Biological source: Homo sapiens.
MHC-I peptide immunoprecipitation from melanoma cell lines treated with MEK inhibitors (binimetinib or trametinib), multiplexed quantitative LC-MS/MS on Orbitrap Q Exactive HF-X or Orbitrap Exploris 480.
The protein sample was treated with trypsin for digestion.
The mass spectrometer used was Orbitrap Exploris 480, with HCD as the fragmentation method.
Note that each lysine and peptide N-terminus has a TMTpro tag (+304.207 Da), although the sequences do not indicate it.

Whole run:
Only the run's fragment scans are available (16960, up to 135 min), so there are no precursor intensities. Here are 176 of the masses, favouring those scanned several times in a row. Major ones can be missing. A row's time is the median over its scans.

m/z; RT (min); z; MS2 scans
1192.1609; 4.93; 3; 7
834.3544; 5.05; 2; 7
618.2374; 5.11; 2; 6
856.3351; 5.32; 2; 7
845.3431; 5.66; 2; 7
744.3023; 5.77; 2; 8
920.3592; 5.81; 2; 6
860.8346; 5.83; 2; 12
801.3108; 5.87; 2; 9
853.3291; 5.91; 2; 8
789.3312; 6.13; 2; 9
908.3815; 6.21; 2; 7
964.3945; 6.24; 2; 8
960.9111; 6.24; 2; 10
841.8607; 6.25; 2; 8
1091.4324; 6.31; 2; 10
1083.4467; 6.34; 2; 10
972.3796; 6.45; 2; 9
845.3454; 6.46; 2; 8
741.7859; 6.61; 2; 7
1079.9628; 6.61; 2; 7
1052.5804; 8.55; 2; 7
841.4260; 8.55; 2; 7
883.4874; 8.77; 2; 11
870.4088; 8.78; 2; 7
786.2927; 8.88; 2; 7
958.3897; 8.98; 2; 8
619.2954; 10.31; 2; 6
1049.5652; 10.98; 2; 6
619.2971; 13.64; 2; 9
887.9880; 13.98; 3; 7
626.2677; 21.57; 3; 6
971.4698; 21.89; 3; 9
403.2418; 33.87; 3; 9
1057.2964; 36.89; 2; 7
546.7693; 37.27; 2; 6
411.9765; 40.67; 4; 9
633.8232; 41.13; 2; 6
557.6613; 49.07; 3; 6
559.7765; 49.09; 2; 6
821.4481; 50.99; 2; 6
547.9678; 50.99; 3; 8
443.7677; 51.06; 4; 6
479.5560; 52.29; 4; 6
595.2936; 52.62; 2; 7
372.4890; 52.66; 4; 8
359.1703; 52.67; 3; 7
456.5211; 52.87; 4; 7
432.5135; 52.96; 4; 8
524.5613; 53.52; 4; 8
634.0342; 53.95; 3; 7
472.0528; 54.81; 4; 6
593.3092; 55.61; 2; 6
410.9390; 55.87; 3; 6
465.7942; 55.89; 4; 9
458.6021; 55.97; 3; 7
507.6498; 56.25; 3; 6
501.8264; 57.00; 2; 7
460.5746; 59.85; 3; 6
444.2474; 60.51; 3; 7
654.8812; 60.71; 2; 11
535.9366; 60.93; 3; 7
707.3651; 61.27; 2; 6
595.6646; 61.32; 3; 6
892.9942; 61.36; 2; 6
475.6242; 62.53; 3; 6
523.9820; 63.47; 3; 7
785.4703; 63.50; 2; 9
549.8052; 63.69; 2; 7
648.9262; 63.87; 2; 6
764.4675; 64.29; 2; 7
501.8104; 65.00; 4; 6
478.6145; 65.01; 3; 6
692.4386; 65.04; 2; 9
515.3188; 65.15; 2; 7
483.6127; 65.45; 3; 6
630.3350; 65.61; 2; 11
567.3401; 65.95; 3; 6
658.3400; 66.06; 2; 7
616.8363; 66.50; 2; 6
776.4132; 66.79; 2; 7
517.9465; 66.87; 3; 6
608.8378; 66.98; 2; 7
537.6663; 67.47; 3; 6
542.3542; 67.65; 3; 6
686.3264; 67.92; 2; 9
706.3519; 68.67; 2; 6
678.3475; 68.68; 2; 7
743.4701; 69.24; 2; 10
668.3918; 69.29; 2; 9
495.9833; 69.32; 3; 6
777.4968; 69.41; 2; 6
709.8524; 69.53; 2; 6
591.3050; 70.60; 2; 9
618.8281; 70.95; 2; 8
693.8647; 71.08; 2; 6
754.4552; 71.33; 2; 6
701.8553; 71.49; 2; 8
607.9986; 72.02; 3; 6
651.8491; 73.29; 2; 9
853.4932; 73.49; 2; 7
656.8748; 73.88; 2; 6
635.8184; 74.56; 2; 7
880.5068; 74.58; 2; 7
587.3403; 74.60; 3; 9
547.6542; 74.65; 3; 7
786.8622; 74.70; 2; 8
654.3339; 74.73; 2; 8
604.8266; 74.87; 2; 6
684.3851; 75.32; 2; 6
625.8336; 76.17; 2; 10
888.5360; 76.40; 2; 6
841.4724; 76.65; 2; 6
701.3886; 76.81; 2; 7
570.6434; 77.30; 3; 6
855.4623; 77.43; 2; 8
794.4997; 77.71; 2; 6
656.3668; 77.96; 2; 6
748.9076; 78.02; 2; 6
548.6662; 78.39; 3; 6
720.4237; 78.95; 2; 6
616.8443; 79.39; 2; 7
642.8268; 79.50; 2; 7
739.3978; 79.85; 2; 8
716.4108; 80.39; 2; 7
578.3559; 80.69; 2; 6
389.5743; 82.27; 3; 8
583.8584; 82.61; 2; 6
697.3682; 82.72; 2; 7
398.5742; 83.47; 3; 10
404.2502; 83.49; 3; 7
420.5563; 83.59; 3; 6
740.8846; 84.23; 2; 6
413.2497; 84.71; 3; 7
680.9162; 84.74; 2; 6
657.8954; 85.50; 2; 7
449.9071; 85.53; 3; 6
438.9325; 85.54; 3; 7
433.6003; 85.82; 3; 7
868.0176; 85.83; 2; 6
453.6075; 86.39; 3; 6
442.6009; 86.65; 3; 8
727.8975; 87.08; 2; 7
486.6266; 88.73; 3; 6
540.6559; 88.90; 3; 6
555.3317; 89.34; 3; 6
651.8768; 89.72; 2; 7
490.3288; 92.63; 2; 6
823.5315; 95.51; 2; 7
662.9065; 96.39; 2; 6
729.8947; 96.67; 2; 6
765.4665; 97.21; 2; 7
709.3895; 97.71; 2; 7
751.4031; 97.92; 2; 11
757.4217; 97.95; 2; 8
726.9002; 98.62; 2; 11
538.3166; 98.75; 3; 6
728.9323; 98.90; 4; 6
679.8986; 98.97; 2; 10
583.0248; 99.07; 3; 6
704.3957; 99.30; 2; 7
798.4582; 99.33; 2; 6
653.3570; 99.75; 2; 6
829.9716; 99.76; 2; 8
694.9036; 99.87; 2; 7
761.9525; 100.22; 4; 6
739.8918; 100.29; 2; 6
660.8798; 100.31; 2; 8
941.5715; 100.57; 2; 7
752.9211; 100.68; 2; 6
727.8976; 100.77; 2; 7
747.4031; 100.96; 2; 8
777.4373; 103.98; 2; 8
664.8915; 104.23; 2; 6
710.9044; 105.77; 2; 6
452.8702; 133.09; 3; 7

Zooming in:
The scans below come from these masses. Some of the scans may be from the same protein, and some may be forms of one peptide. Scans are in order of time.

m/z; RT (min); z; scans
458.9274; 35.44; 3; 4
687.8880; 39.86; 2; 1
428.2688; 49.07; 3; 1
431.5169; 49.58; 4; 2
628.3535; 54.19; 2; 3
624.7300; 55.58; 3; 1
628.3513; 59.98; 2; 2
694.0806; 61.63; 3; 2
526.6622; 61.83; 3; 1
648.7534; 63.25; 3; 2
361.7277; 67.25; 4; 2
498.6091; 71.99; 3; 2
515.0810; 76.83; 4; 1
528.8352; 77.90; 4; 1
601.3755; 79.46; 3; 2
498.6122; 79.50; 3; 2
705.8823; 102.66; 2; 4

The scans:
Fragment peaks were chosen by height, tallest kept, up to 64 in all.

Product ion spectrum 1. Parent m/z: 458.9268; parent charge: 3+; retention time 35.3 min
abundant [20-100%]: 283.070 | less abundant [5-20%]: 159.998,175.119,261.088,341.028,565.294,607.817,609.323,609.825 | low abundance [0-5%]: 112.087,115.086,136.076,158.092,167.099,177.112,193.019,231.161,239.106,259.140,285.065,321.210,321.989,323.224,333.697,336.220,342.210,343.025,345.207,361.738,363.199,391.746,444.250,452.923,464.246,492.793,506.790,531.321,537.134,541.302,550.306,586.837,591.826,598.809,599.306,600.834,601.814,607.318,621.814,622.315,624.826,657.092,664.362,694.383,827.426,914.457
Best hit: RSYVTTSTR (almost certain)
Fragment matches:
mz,ion
175.119,y(1)
363.199,y(3)
464.246,y(4)
565.294,y(5)
664.362,y(6)
827.426,y(7)
914.457,y(8)
231.161,b(1)(2+)
506.790,b(6)(2+)
550.306,b(7)(2+)
600.834,b(8)(2+)
158.092,y(1)-NH3
259.140,y(2)-NH3
531.321,b(2)-NH3
694.383,b(3)-NH3
541.302,b(7)-H2O(2+)
591.826,b(8)-H2O(2+)
452.923,precursor-H2O(3+)
112.087,imm R-NH3
136.076,imm Y

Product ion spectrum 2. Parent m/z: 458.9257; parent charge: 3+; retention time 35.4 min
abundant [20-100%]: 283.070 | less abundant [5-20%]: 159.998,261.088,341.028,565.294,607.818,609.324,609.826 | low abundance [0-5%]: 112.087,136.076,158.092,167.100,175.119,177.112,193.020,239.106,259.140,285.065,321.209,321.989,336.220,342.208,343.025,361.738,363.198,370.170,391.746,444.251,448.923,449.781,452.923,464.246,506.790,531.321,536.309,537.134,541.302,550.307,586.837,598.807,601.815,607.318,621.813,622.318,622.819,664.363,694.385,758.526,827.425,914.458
Same precursor as scan 1 and at about the same time. Shared peaks include that scan's b(7)(2+), y(1), y(3), y(4), y(5), y(6), y(7) and y(8).
Best hit: RSYVTTSTR (almost certain)
Fragment matches:
mz,ion
175.119,y(1)
363.198,y(3)
464.246,y(4)
565.294,y(5)
664.363,y(6)
827.425,y(7)
914.458,y(8)
506.790,b(6)(2+)
550.307,b(7)(2+)
158.092,y(1)-NH3
259.140,y(2)-NH3
531.321,b(2)-NH3
694.385,b(3)-NH3
541.302,b(7)-H2O(2+)
452.923,precursor-H2O(3+)
112.087,imm R-NH3
136.076,imm Y

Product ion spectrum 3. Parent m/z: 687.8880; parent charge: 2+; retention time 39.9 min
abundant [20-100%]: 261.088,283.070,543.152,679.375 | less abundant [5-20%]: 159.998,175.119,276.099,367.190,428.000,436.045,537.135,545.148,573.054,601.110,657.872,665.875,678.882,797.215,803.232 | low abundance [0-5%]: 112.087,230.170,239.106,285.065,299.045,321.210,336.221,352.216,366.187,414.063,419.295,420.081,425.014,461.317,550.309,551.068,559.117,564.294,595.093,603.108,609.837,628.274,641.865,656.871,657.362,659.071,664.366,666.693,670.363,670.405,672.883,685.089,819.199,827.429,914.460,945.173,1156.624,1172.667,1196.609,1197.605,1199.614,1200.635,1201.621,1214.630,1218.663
The same neutral mass as scan 1, in a different charge state, but 5 min later. Shared peaks include scan 1's b(7)(2+), y(1), y(6), y(7) and y(8).
Best hit: RSYVTTSTR (more likely than not)
Fragment matches:
mz,ion
175.119,y(1)
664.366,y(6)
827.429,y(7)
914.460,y(8)
461.317,b(1)
550.309,b(7)(2+)
678.882,precursor-H2O(2+)
679.375,precursor-NH3(2+)
112.087,imm R-NH3

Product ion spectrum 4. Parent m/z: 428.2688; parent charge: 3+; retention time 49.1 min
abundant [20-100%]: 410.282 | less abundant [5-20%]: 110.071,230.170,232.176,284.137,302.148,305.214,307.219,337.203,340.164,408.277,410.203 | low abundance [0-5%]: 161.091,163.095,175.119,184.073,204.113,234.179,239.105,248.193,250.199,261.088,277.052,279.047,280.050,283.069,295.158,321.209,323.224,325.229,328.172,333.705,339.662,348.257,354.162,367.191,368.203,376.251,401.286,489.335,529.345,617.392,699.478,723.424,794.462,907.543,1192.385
Best hit: ALAGHQLIR (highly likely)
Fragment matches:
mz,ion
175.119,y(1)
401.286,y(3)
529.345,y(4)
333.705,y(5)(2+)
723.424,y(6)
794.462,y(7)
907.543,y(8)
376.251,b(1)
489.335,b(2)
617.392,b(4)
348.257,a(1)
110.071,imm H
305.214,intact tag

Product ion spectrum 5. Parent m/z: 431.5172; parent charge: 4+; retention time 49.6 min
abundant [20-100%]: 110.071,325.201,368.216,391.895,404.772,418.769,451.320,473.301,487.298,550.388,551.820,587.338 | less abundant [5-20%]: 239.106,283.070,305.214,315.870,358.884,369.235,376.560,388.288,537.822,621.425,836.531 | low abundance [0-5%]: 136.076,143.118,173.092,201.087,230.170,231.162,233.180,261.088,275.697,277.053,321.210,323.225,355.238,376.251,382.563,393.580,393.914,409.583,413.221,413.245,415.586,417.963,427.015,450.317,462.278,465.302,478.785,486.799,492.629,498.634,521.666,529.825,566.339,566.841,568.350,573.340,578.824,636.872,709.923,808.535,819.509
Best hit: RLYVHEAVK (almost certain)
Fragment matches:
mz,ion
451.320,y(1)
550.388,y(2)
275.697,y(2)(2+)
621.425,y(3)
231.162,b(1)(2+)
369.235,b(3)(2+)
836.531,b(4)
418.769,b(4)(2+)
487.298,b(5)(2+)
325.201,b(5)(3+)
551.820,b(6)(2+)
368.216,b(6)(3+)
587.338,b(7)(2+)
391.895,b(7)(3+)
636.872,b(8)(2+)
819.509,b(4)-NH3
478.785,b(5)-NH3(2+)
578.824,b(7)-NH3(2+)
808.535,a(4)
427.015,precursor-H2O(4+)
173.092,internal EA-CO
201.087,internal EA
110.071,imm H
136.076,imm Y
305.214,intact tag

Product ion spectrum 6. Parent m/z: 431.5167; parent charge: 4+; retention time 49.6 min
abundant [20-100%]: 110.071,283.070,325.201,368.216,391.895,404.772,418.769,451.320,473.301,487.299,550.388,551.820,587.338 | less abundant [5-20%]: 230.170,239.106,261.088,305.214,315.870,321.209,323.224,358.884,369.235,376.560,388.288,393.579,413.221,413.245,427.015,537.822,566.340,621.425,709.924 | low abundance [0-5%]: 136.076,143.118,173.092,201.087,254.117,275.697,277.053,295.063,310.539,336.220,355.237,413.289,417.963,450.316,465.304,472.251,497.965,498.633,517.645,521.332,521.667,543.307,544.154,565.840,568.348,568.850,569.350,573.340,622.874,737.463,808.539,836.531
The same precursor as scan 5 and at about the same time. Shared peaks include that scan's b(6)(2+), b(6)(3+), b(7)(2+), b(7)(3+), y(1), y(2), y(2)(2+) and y(3).
Best hit: RLYVHEAVK (almost certain)
Fragment matches:
mz,ion
451.320,y(1)
550.388,y(2)
275.697,y(2)(2+)
621.425,y(3)
737.463,b(3)
369.235,b(3)(2+)
836.531,b(4)
418.769,b(4)(2+)
487.299,b(5)(2+)
325.201,b(5)(3+)
551.820,b(6)(2+)
368.216,b(6)(3+)
587.338,b(7)(2+)
391.895,b(7)(3+)
622.874,y(8)-H2O(2+)
543.307,b(6)-NH3(2+)
808.539,a(4)
427.015,precursor-H2O(4+)
173.092,internal EA-CO
201.087,internal EA
110.071,imm H
136.076,imm Y
305.214,intact tag

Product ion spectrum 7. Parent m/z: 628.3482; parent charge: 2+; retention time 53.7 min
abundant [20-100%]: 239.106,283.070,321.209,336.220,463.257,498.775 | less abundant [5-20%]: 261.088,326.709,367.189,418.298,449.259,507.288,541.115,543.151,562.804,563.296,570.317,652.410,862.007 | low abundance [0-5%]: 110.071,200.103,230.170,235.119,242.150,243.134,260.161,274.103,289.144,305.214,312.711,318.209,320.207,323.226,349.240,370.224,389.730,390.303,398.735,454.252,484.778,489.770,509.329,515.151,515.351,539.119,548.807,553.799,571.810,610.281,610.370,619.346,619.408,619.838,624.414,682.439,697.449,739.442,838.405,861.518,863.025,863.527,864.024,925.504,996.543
Best hit: LPHSGEAQL (almost certain)
Fragment matches:
mz,ion
260.161,y(2)
838.405,y(8)
418.298,b(1)
515.351,b(2)
652.410,b(3)
739.442,b(4)
370.224,b(4)(2+)
398.735,b(5)(2+)
925.504,b(6)
463.257,b(6)(2+)
996.543,b(7)
498.775,b(7)(2+)
562.804,b(8)(2+)
242.150,y(2)-H2O
243.134,y(2)-NH3
389.730,b(5)-H2O(2+)
454.252,b(6)-H2O(2+)
489.770,b(7)-H2O(2+)
553.799,b(8)-H2O(2+)
390.303,a(1)
624.414,a(3)
619.346,precursor-H2O(2+)
619.838,precursor-NH3(2+)
274.103,internal SGE
110.071,imm H
305.214,intact tag

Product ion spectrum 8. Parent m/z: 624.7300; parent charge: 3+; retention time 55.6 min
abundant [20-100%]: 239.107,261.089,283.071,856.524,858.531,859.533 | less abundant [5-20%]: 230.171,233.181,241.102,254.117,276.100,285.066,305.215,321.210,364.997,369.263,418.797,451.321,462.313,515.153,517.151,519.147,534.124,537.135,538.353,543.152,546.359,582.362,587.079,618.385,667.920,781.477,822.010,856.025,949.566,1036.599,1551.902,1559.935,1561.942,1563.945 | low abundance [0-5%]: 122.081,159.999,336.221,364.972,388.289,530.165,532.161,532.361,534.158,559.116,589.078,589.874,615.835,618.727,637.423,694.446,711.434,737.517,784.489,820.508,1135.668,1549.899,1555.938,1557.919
Best hit: KVSPASGVSK (almost certain)
Fragment matches:
mz,ion
451.321,y(1)
538.353,y(2)
637.423,y(3)
694.446,y(4)
781.477,y(5)
949.566,y(7)
1036.599,y(8)
1135.668,y(9)
737.517,b(1)
369.263,b(1)(2+)
418.797,b(2)(2+)
462.313,b(3)(2+)
546.359,b(5)(2+)
589.874,b(6)(2+)
618.385,b(7)(2+)
667.920,b(8)(2+)
711.434,b(9)(2+)
618.727,precursor-H2O(3+)
305.215,intact tag

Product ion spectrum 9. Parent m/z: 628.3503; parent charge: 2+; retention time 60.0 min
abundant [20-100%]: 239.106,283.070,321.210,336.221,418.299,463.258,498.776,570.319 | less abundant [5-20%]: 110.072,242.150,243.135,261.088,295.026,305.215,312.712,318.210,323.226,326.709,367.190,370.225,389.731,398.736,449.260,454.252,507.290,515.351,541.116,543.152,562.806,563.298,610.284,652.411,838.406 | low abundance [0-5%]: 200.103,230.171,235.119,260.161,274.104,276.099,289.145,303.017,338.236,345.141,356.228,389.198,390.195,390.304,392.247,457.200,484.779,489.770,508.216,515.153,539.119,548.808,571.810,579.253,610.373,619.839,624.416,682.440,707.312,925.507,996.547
The same precursor as scan 7, but 6 min later. Shared peaks include that scan's b(5)(2+), b(6), b(6)(2+), b(7), b(7)(2+), b(8)(2+), y(2) and y(8).
Best hit: LPHSGEAQL (almost certain)
Fragment matches:
mz,ion
260.161,y(2)
838.406,y(8)
418.299,b(1)
515.351,b(2)
652.411,b(3)
370.225,b(4)(2+)
398.736,b(5)(2+)
925.507,b(6)
463.258,b(6)(2+)
996.547,b(7)
498.776,b(7)(2+)
562.806,b(8)(2+)
242.150,y(2)-H2O
243.135,y(2)-NH3
389.731,b(5)-H2O(2+)
454.252,b(6)-H2O(2+)
489.770,b(7)-H2O(2+)
390.304,a(1)
624.416,a(3)
619.839,precursor-NH3(2+)
274.104,internal SGE
345.141,internal SGEA
508.216,internal PHSGE
579.253,internal PHSGEA
110.072,imm H
305.215,intact tag

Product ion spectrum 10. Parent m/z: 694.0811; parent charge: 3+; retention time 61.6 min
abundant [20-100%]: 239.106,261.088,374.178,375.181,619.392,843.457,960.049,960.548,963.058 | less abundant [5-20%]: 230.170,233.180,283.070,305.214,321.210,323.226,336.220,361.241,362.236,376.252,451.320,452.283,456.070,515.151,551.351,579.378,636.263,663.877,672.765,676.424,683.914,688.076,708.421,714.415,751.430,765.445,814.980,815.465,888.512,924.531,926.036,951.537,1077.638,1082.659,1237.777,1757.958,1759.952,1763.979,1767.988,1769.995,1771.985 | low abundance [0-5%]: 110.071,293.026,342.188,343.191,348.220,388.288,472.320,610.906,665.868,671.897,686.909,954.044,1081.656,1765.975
Best hit: FVYEPKEQK (almost certain)
Fragment matches:
mz,ion
451.320,y(1)
579.378,y(2)
708.421,y(3)
1237.777,y(5)
619.392,y(5)(2+)
683.914,y(6)(2+)
765.445,y(7)(2+)
814.980,y(8)(2+)
452.283,b(1)
551.351,b(2)
714.415,b(3)
843.457,b(4)
686.909,b(6)(2+)
751.430,b(7)(2+)
815.465,b(8)(2+)
688.076,precursor-H2O(3+)
305.214,intact tag

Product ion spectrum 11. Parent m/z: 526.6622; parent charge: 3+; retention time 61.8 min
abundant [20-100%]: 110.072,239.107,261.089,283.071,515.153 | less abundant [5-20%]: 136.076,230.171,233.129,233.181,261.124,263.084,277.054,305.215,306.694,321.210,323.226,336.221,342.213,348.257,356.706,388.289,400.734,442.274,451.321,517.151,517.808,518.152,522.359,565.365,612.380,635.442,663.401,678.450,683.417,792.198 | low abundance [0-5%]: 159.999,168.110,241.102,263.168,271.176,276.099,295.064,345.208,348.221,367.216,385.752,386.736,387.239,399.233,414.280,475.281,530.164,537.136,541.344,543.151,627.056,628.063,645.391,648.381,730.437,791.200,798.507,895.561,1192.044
Best hit: HVAAPYIAK (almost certain)
Fragment matches:
mz,ion
451.321,y(1)
522.359,y(2)
635.442,y(3)
798.507,y(4)
895.561,y(5)
442.274,b(1)
541.344,b(2)
271.176,b(2)(2+)
612.380,b(3)
306.694,b(3)(2+)
683.417,b(4)
342.213,b(4)(2+)
414.280,a(1)
110.072,imm H
136.076,imm Y
305.215,intact tag

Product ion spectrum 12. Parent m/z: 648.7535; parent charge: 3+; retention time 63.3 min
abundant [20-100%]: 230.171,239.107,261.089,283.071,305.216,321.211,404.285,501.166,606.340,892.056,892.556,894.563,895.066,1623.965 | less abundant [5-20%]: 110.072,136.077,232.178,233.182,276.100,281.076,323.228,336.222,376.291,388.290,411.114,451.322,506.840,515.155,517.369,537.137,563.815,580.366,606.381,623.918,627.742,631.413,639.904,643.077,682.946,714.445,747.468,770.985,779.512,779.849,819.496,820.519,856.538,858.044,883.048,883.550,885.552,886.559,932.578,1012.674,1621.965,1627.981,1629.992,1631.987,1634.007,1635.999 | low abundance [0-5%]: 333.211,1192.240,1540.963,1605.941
Best hit: VLNTSLKEK (almost certain)
Fragment matches:
mz,ion
451.322,y(1)
580.366,y(2)
1012.674,y(3)
506.840,y(3)(2+)
714.445,y(7)(2+)
1540.963,y(8)
770.985,y(8)(2+)
404.285,b(1)
517.369,b(2)
631.413,b(3)
819.496,b(5)
932.578,b(6)
682.946,b(7)(2+)
747.468,b(8)(2+)
376.291,a(1)
643.077,precursor-NH3(3+)
305.216,intact tag

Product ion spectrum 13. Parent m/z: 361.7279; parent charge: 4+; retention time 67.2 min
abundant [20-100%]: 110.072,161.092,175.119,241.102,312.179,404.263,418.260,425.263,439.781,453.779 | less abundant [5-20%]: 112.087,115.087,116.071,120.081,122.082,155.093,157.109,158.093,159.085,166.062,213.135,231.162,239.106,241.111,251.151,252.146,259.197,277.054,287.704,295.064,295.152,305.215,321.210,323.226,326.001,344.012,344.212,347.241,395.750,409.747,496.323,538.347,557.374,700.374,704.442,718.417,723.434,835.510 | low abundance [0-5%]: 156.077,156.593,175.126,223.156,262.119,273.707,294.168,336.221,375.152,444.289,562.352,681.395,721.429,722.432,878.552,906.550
Best hit: RLFNAIIHR (almost certain)
Fragment matches:
mz,ion
175.119,y(1)
312.179,y(2)
156.593,y(2)(2+)
425.263,y(3)
213.135,y(3)(2+)
538.347,y(4)
723.434,y(6)
231.162,b(1)(2+)
287.704,b(2)(2+)
835.510,b(4)
418.260,b(4)(2+)
906.550,b(5)
453.779,b(5)(2+)
157.109,y(1)-H2O
158.093,y(1)-NH3
294.168,y(2)-H2O
295.152,y(2)-NH3
557.374,b(2)-NH3
704.442,b(3)-NH3
409.747,b(4)-NH3(2+)
878.552,a(5)
223.156,internal IH-CO
251.151,internal IH
262.119,internal FN
110.072,imm H
112.087,imm R-NH3
120.081,imm F
305.215,intact tag

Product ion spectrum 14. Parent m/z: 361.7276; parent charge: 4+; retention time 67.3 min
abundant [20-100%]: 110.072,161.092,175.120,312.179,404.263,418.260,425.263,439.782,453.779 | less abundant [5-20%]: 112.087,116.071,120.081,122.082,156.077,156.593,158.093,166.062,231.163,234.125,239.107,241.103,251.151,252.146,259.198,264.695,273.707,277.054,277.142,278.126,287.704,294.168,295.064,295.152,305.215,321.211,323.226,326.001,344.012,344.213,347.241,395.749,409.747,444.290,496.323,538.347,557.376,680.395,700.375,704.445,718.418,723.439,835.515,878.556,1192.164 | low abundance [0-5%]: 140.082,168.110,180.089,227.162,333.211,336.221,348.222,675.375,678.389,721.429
The same precursor as scan 13 and at about the same time. Recurring here: scan 13's b(4), b(4)(2+), b(5)(2+), y(1), y(2), y(2)(2+), y(3) and y(4).
Best hit: RLFNAIIHR (almost certain)
Fragment matches:
mz,ion
175.120,y(1)
312.179,y(2)
156.593,y(2)(2+)
425.263,y(3)
538.347,y(4)
231.163,b(1)(2+)
287.704,b(2)(2+)
835.515,b(4)
418.260,b(4)(2+)
453.779,b(5)(2+)
158.093,y(1)-NH3
294.168,y(2)-H2O
295.152,y(2)-NH3
557.376,b(2)-NH3
704.445,b(3)-NH3
409.747,b(4)-NH3(2+)
251.151,internal IH
110.072,imm H
112.087,imm R-NH3
120.081,imm F
305.215,intact tag

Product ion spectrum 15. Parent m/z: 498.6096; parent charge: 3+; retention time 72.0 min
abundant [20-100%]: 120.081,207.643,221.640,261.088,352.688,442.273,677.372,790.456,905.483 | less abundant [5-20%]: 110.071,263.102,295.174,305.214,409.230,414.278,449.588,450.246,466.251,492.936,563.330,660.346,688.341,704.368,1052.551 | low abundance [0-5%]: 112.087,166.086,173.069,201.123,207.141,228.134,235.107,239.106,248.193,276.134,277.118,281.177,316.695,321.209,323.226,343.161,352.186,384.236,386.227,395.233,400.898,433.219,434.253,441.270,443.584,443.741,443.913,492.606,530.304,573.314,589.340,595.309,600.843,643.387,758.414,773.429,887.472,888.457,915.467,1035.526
Best hit: HFDLNLRQF (almost certain)
Fragment matches:
mz,ion
166.086,y(1)
450.246,y(3)
563.330,y(4)
677.372,y(5)
790.456,y(6)
905.483,y(7)
1052.551,y(8)
442.273,b(1)
221.640,b(1)(2+)
589.340,b(2)
295.174,b(2)(2+)
704.368,b(3)
352.688,b(3)(2+)
409.230,b(4)(2+)
466.251,b(5)(2+)
600.843,b(7)(2+)
276.134,y(2)-H2O
277.118,y(2)-NH3
433.219,y(3)-NH3
660.346,y(5)-NH3
773.429,y(6)-NH3
887.472,y(7)-H2O
888.457,y(7)-NH3
1035.526,y(8)-NH3
414.278,a(1)
492.606,precursor-H2O(3+)
492.936,precursor-NH3(3+)
228.134,internal LN
235.107,internal FD-CO
263.102,internal FD
343.161,internal DLN
384.236,internal NLR
110.071,imm H
112.087,imm R-NH3
120.081,imm F
305.214,intact tag

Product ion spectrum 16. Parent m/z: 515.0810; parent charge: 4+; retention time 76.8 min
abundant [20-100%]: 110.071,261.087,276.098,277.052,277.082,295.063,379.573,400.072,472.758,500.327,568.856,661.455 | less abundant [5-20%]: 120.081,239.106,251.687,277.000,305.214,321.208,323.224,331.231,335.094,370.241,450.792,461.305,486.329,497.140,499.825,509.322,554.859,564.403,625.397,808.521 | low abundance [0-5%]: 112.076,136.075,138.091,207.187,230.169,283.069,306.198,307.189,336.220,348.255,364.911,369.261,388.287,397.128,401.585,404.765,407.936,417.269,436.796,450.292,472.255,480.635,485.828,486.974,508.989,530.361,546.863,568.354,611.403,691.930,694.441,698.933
Best hit: unassigned

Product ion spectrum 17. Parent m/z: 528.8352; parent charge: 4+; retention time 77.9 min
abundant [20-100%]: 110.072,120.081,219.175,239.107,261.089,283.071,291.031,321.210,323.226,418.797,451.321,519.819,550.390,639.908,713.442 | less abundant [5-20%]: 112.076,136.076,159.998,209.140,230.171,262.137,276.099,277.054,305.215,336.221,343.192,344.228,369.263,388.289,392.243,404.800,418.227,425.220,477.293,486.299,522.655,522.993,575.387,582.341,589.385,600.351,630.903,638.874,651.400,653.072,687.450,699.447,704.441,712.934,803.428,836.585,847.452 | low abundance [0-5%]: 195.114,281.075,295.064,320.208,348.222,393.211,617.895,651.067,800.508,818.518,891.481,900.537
Best hit: KVPPFTFHVK (almost certain)
Fragment matches:
mz,ion
451.321,y(1)
550.390,y(2)
687.450,y(3)
344.228,y(3)(2+)
638.874,y(8)(2+)
369.263,b(1)(2+)
836.585,b(2)
418.797,b(2)(2+)
589.385,b(5)(2+)
639.908,b(6)(2+)
713.442,b(7)(2+)
630.903,b(6)-H2O(2+)
704.441,b(7)-H2O(2+)
110.072,imm H
120.081,imm F
305.215,intact tag

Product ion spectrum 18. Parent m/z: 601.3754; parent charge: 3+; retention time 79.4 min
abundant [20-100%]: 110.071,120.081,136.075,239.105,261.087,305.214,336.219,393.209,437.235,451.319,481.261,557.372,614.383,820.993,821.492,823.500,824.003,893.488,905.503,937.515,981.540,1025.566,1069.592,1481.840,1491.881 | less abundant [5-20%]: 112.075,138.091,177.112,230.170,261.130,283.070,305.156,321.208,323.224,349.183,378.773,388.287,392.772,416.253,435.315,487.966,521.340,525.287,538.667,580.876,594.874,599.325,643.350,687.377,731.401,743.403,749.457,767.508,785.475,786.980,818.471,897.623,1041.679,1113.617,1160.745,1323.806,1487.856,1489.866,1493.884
Best hit: RLPLISGFYK (almost certain)
Fragment matches:
mz,ion
451.319,y(1)
614.383,y(2)
818.471,y(4)
905.503,y(5)
392.772,b(4)(2+)
897.623,b(5)
1041.679,b(7)
521.340,b(7)(2+)
594.874,b(8)(2+)
1323.806,y(9)-H2O
557.372,b(2)-NH3
767.508,b(4)-NH3
120.081,imm F
136.075,imm Y
305.214,intact tag

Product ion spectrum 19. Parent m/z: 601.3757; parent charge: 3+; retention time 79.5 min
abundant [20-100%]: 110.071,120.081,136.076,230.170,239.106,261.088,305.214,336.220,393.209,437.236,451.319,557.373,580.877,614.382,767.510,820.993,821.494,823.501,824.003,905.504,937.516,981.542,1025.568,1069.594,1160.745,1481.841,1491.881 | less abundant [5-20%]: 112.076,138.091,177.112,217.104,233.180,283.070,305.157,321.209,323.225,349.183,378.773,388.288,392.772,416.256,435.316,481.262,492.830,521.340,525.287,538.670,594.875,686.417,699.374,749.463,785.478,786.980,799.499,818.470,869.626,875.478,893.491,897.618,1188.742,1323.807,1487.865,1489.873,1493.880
The same precursor as scan 18 and at about the same time. Shared peaks include that scan's b(4)(2+), b(5), b(7)(2+), b(8)(2+), y(1), y(2), y(4) and y(5).
Best hit: RLPLISGFYK (almost certain)
Fragment matches:
mz,ion
451.319,y(1)
614.382,y(2)
818.470,y(4)
905.504,y(5)
392.772,b(4)(2+)
897.618,b(5)
492.830,b(6)(2+)
521.340,b(7)(2+)
1188.742,b(8)
594.875,b(8)(2+)
1323.807,y(9)-H2O
557.373,b(2)-NH3
767.510,b(4)-NH3
869.626,a(5)
1160.745,a(8)
120.081,imm F
136.076,imm Y
305.214,intact tag

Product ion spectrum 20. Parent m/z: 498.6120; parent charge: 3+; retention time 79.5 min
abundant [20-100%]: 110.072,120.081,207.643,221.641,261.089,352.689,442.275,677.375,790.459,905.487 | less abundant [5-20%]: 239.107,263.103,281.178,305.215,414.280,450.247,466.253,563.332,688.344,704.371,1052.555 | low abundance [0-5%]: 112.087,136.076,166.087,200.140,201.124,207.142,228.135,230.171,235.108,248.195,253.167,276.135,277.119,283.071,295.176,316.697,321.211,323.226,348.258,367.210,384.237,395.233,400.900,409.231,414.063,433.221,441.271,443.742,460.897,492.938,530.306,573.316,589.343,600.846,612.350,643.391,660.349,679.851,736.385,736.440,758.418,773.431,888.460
The same precursor as scan 15, but 7 min later. The peaks in common include scan 15's b(7)(2+), y(1), y(3), y(4), y(5), y(6), y(7) and y(8).
Best hit: HFDLNLRQF (almost certain)
Fragment matches:
mz,ion
166.087,y(1)
450.247,y(3)
563.332,y(4)
677.375,y(5)
790.459,y(6)
905.487,y(7)
1052.555,y(8)
442.275,b(1)
221.641,b(1)(2+)
589.343,b(2)
295.176,b(2)(2+)
704.371,b(3)
352.689,b(3)(2+)
409.231,b(4)(2+)
466.253,b(5)(2+)
600.846,b(7)(2+)
276.135,y(2)-H2O
277.119,y(2)-NH3
433.221,y(3)-NH3
660.349,y(5)-NH3
773.431,y(6)-NH3
888.460,y(7)-NH3
414.280,a(1)
492.938,precursor-NH3(3+)
200.140,internal LN-CO
228.135,internal LN
235.108,internal FD-CO
263.103,internal FD
384.237,internal NLR
110.072,imm H
112.087,imm R-NH3
120.081,imm F
305.215,intact tag

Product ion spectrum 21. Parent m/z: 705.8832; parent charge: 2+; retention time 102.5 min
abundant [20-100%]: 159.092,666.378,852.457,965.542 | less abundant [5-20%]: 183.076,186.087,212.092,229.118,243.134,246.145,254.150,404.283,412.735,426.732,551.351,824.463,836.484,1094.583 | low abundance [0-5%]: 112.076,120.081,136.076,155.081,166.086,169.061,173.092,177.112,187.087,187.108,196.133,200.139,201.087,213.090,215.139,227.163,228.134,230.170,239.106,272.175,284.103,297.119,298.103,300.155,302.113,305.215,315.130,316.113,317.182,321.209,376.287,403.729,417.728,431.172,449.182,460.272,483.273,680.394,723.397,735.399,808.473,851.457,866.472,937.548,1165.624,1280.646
Best hit: VFDWIEANL (almost certain)
Fragment matches:
mz,ion
246.145,y(2)
317.182,y(3)
404.283,b(1)
551.351,b(2)
666.378,b(3)
852.457,b(4)
965.542,b(5)
1094.583,b(6)
1165.624,b(7)
228.134,y(2)-H2O
229.118,y(2)-NH3
300.155,y(3)-NH3
376.287,a(1)
824.463,a(4)
937.548,a(5)
173.092,internal EA-CO
183.076,internal EA-H2O
186.087,internal AN
201.087,internal EA
215.139,internal IE-CO
243.134,internal IE
297.119,internal EAN-H2O
302.113,internal DW
315.130,internal EAN
449.182,internal FDW
120.081,imm F
159.092,imm W
305.215,intact tag

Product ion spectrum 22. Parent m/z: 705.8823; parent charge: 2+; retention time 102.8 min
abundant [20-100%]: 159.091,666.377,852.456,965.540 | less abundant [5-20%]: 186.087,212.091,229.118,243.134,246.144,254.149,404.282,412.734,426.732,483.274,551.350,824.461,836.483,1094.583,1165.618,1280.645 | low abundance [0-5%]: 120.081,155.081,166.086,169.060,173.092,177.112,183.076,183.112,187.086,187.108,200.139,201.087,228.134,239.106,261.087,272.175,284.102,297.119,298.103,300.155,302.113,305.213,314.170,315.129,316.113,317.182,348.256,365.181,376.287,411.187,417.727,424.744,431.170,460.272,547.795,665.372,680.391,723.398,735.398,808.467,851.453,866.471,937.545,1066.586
The same precursor as scan 21 and at about the same time. The peaks in common include scan 21's b(2), b(3), b(4), b(5), b(6), b(7), y(2) and y(3).
Best hit: VFDWIEANL (almost certain)
Fragment matches:
mz,ion
246.144,y(2)
317.182,y(3)
404.282,b(1)
551.350,b(2)
666.377,b(3)
852.456,b(4)
965.540,b(5)
1094.583,b(6)
1165.618,b(7)
228.134,y(2)-H2O
229.118,y(2)-NH3
300.155,y(3)-NH3
376.287,a(1)
824.461,a(4)
937.545,a(5)
1066.586,a(6)
173.092,internal EA-CO
183.076,internal EA-H2O
186.087,internal AN
201.087,internal EA
243.134,internal IE
297.119,internal EAN-H2O
302.113,internal DW
314.170,internal IEA
315.129,internal EAN
120.081,imm F
159.091,imm W
305.213,intact tag

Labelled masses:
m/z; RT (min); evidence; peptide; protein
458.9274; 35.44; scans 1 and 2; RSYVTTSTR; VIM
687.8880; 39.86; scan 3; RSYVTTSTR (uncertain); VIM, if the peptide is right
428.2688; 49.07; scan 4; ALAGHQLIR; PRKDC
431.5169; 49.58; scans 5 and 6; RLYVHEAVK; PLEC
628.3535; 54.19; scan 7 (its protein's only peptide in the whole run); LPHSGEAQL; PACS1 (rests on one peptide)
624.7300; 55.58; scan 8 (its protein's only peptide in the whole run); KVSPASGVSK; TTF2 (rests on one peptide)
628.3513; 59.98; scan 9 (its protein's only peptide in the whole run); LPHSGEAQL; PACS1 (rests on one peptide)
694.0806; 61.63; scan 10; FVYEPKEQK; IFI16
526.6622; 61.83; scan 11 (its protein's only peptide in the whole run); HVAAPYIAK; ADNP (rests on one peptide)
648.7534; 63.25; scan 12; VLNTSLKEK; IFI16
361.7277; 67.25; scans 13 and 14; RLFNAIIHR; PLEC
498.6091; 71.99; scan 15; HFDLNLRQF; WDR46
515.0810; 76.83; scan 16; unlabelled; -
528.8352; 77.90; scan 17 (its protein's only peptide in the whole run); KVPPFTFHVK; CAVIN1 (rests on one peptide)
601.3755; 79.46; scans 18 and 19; RLPLISGFYK; PRKDC
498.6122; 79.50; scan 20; HFDLNLRQF; WDR46
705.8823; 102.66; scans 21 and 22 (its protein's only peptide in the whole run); VFDWIEANL; EIF4G1 (rests on one peptide)

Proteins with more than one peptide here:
- Scans 4, 18 and 19: 2 peptides of DNA-dependent protein kinase catalytic subunit (PRKDC, P78527). These scans cover residues 28-36 and 659-668 of its 4128 residues.
- Scans 5, 6, 13 and 14: 2 peptides of Plectin (PLEC, Q15149). These scans cover residues 328-336 and 3543-3551 of its 4684 residues.
- Scans 10 and 12: 2 peptides of Gamma-interferon-inducible protein 16 (IFI16, Q16666). These scans cover residues 244-252 and 589-597 of its 785 residues.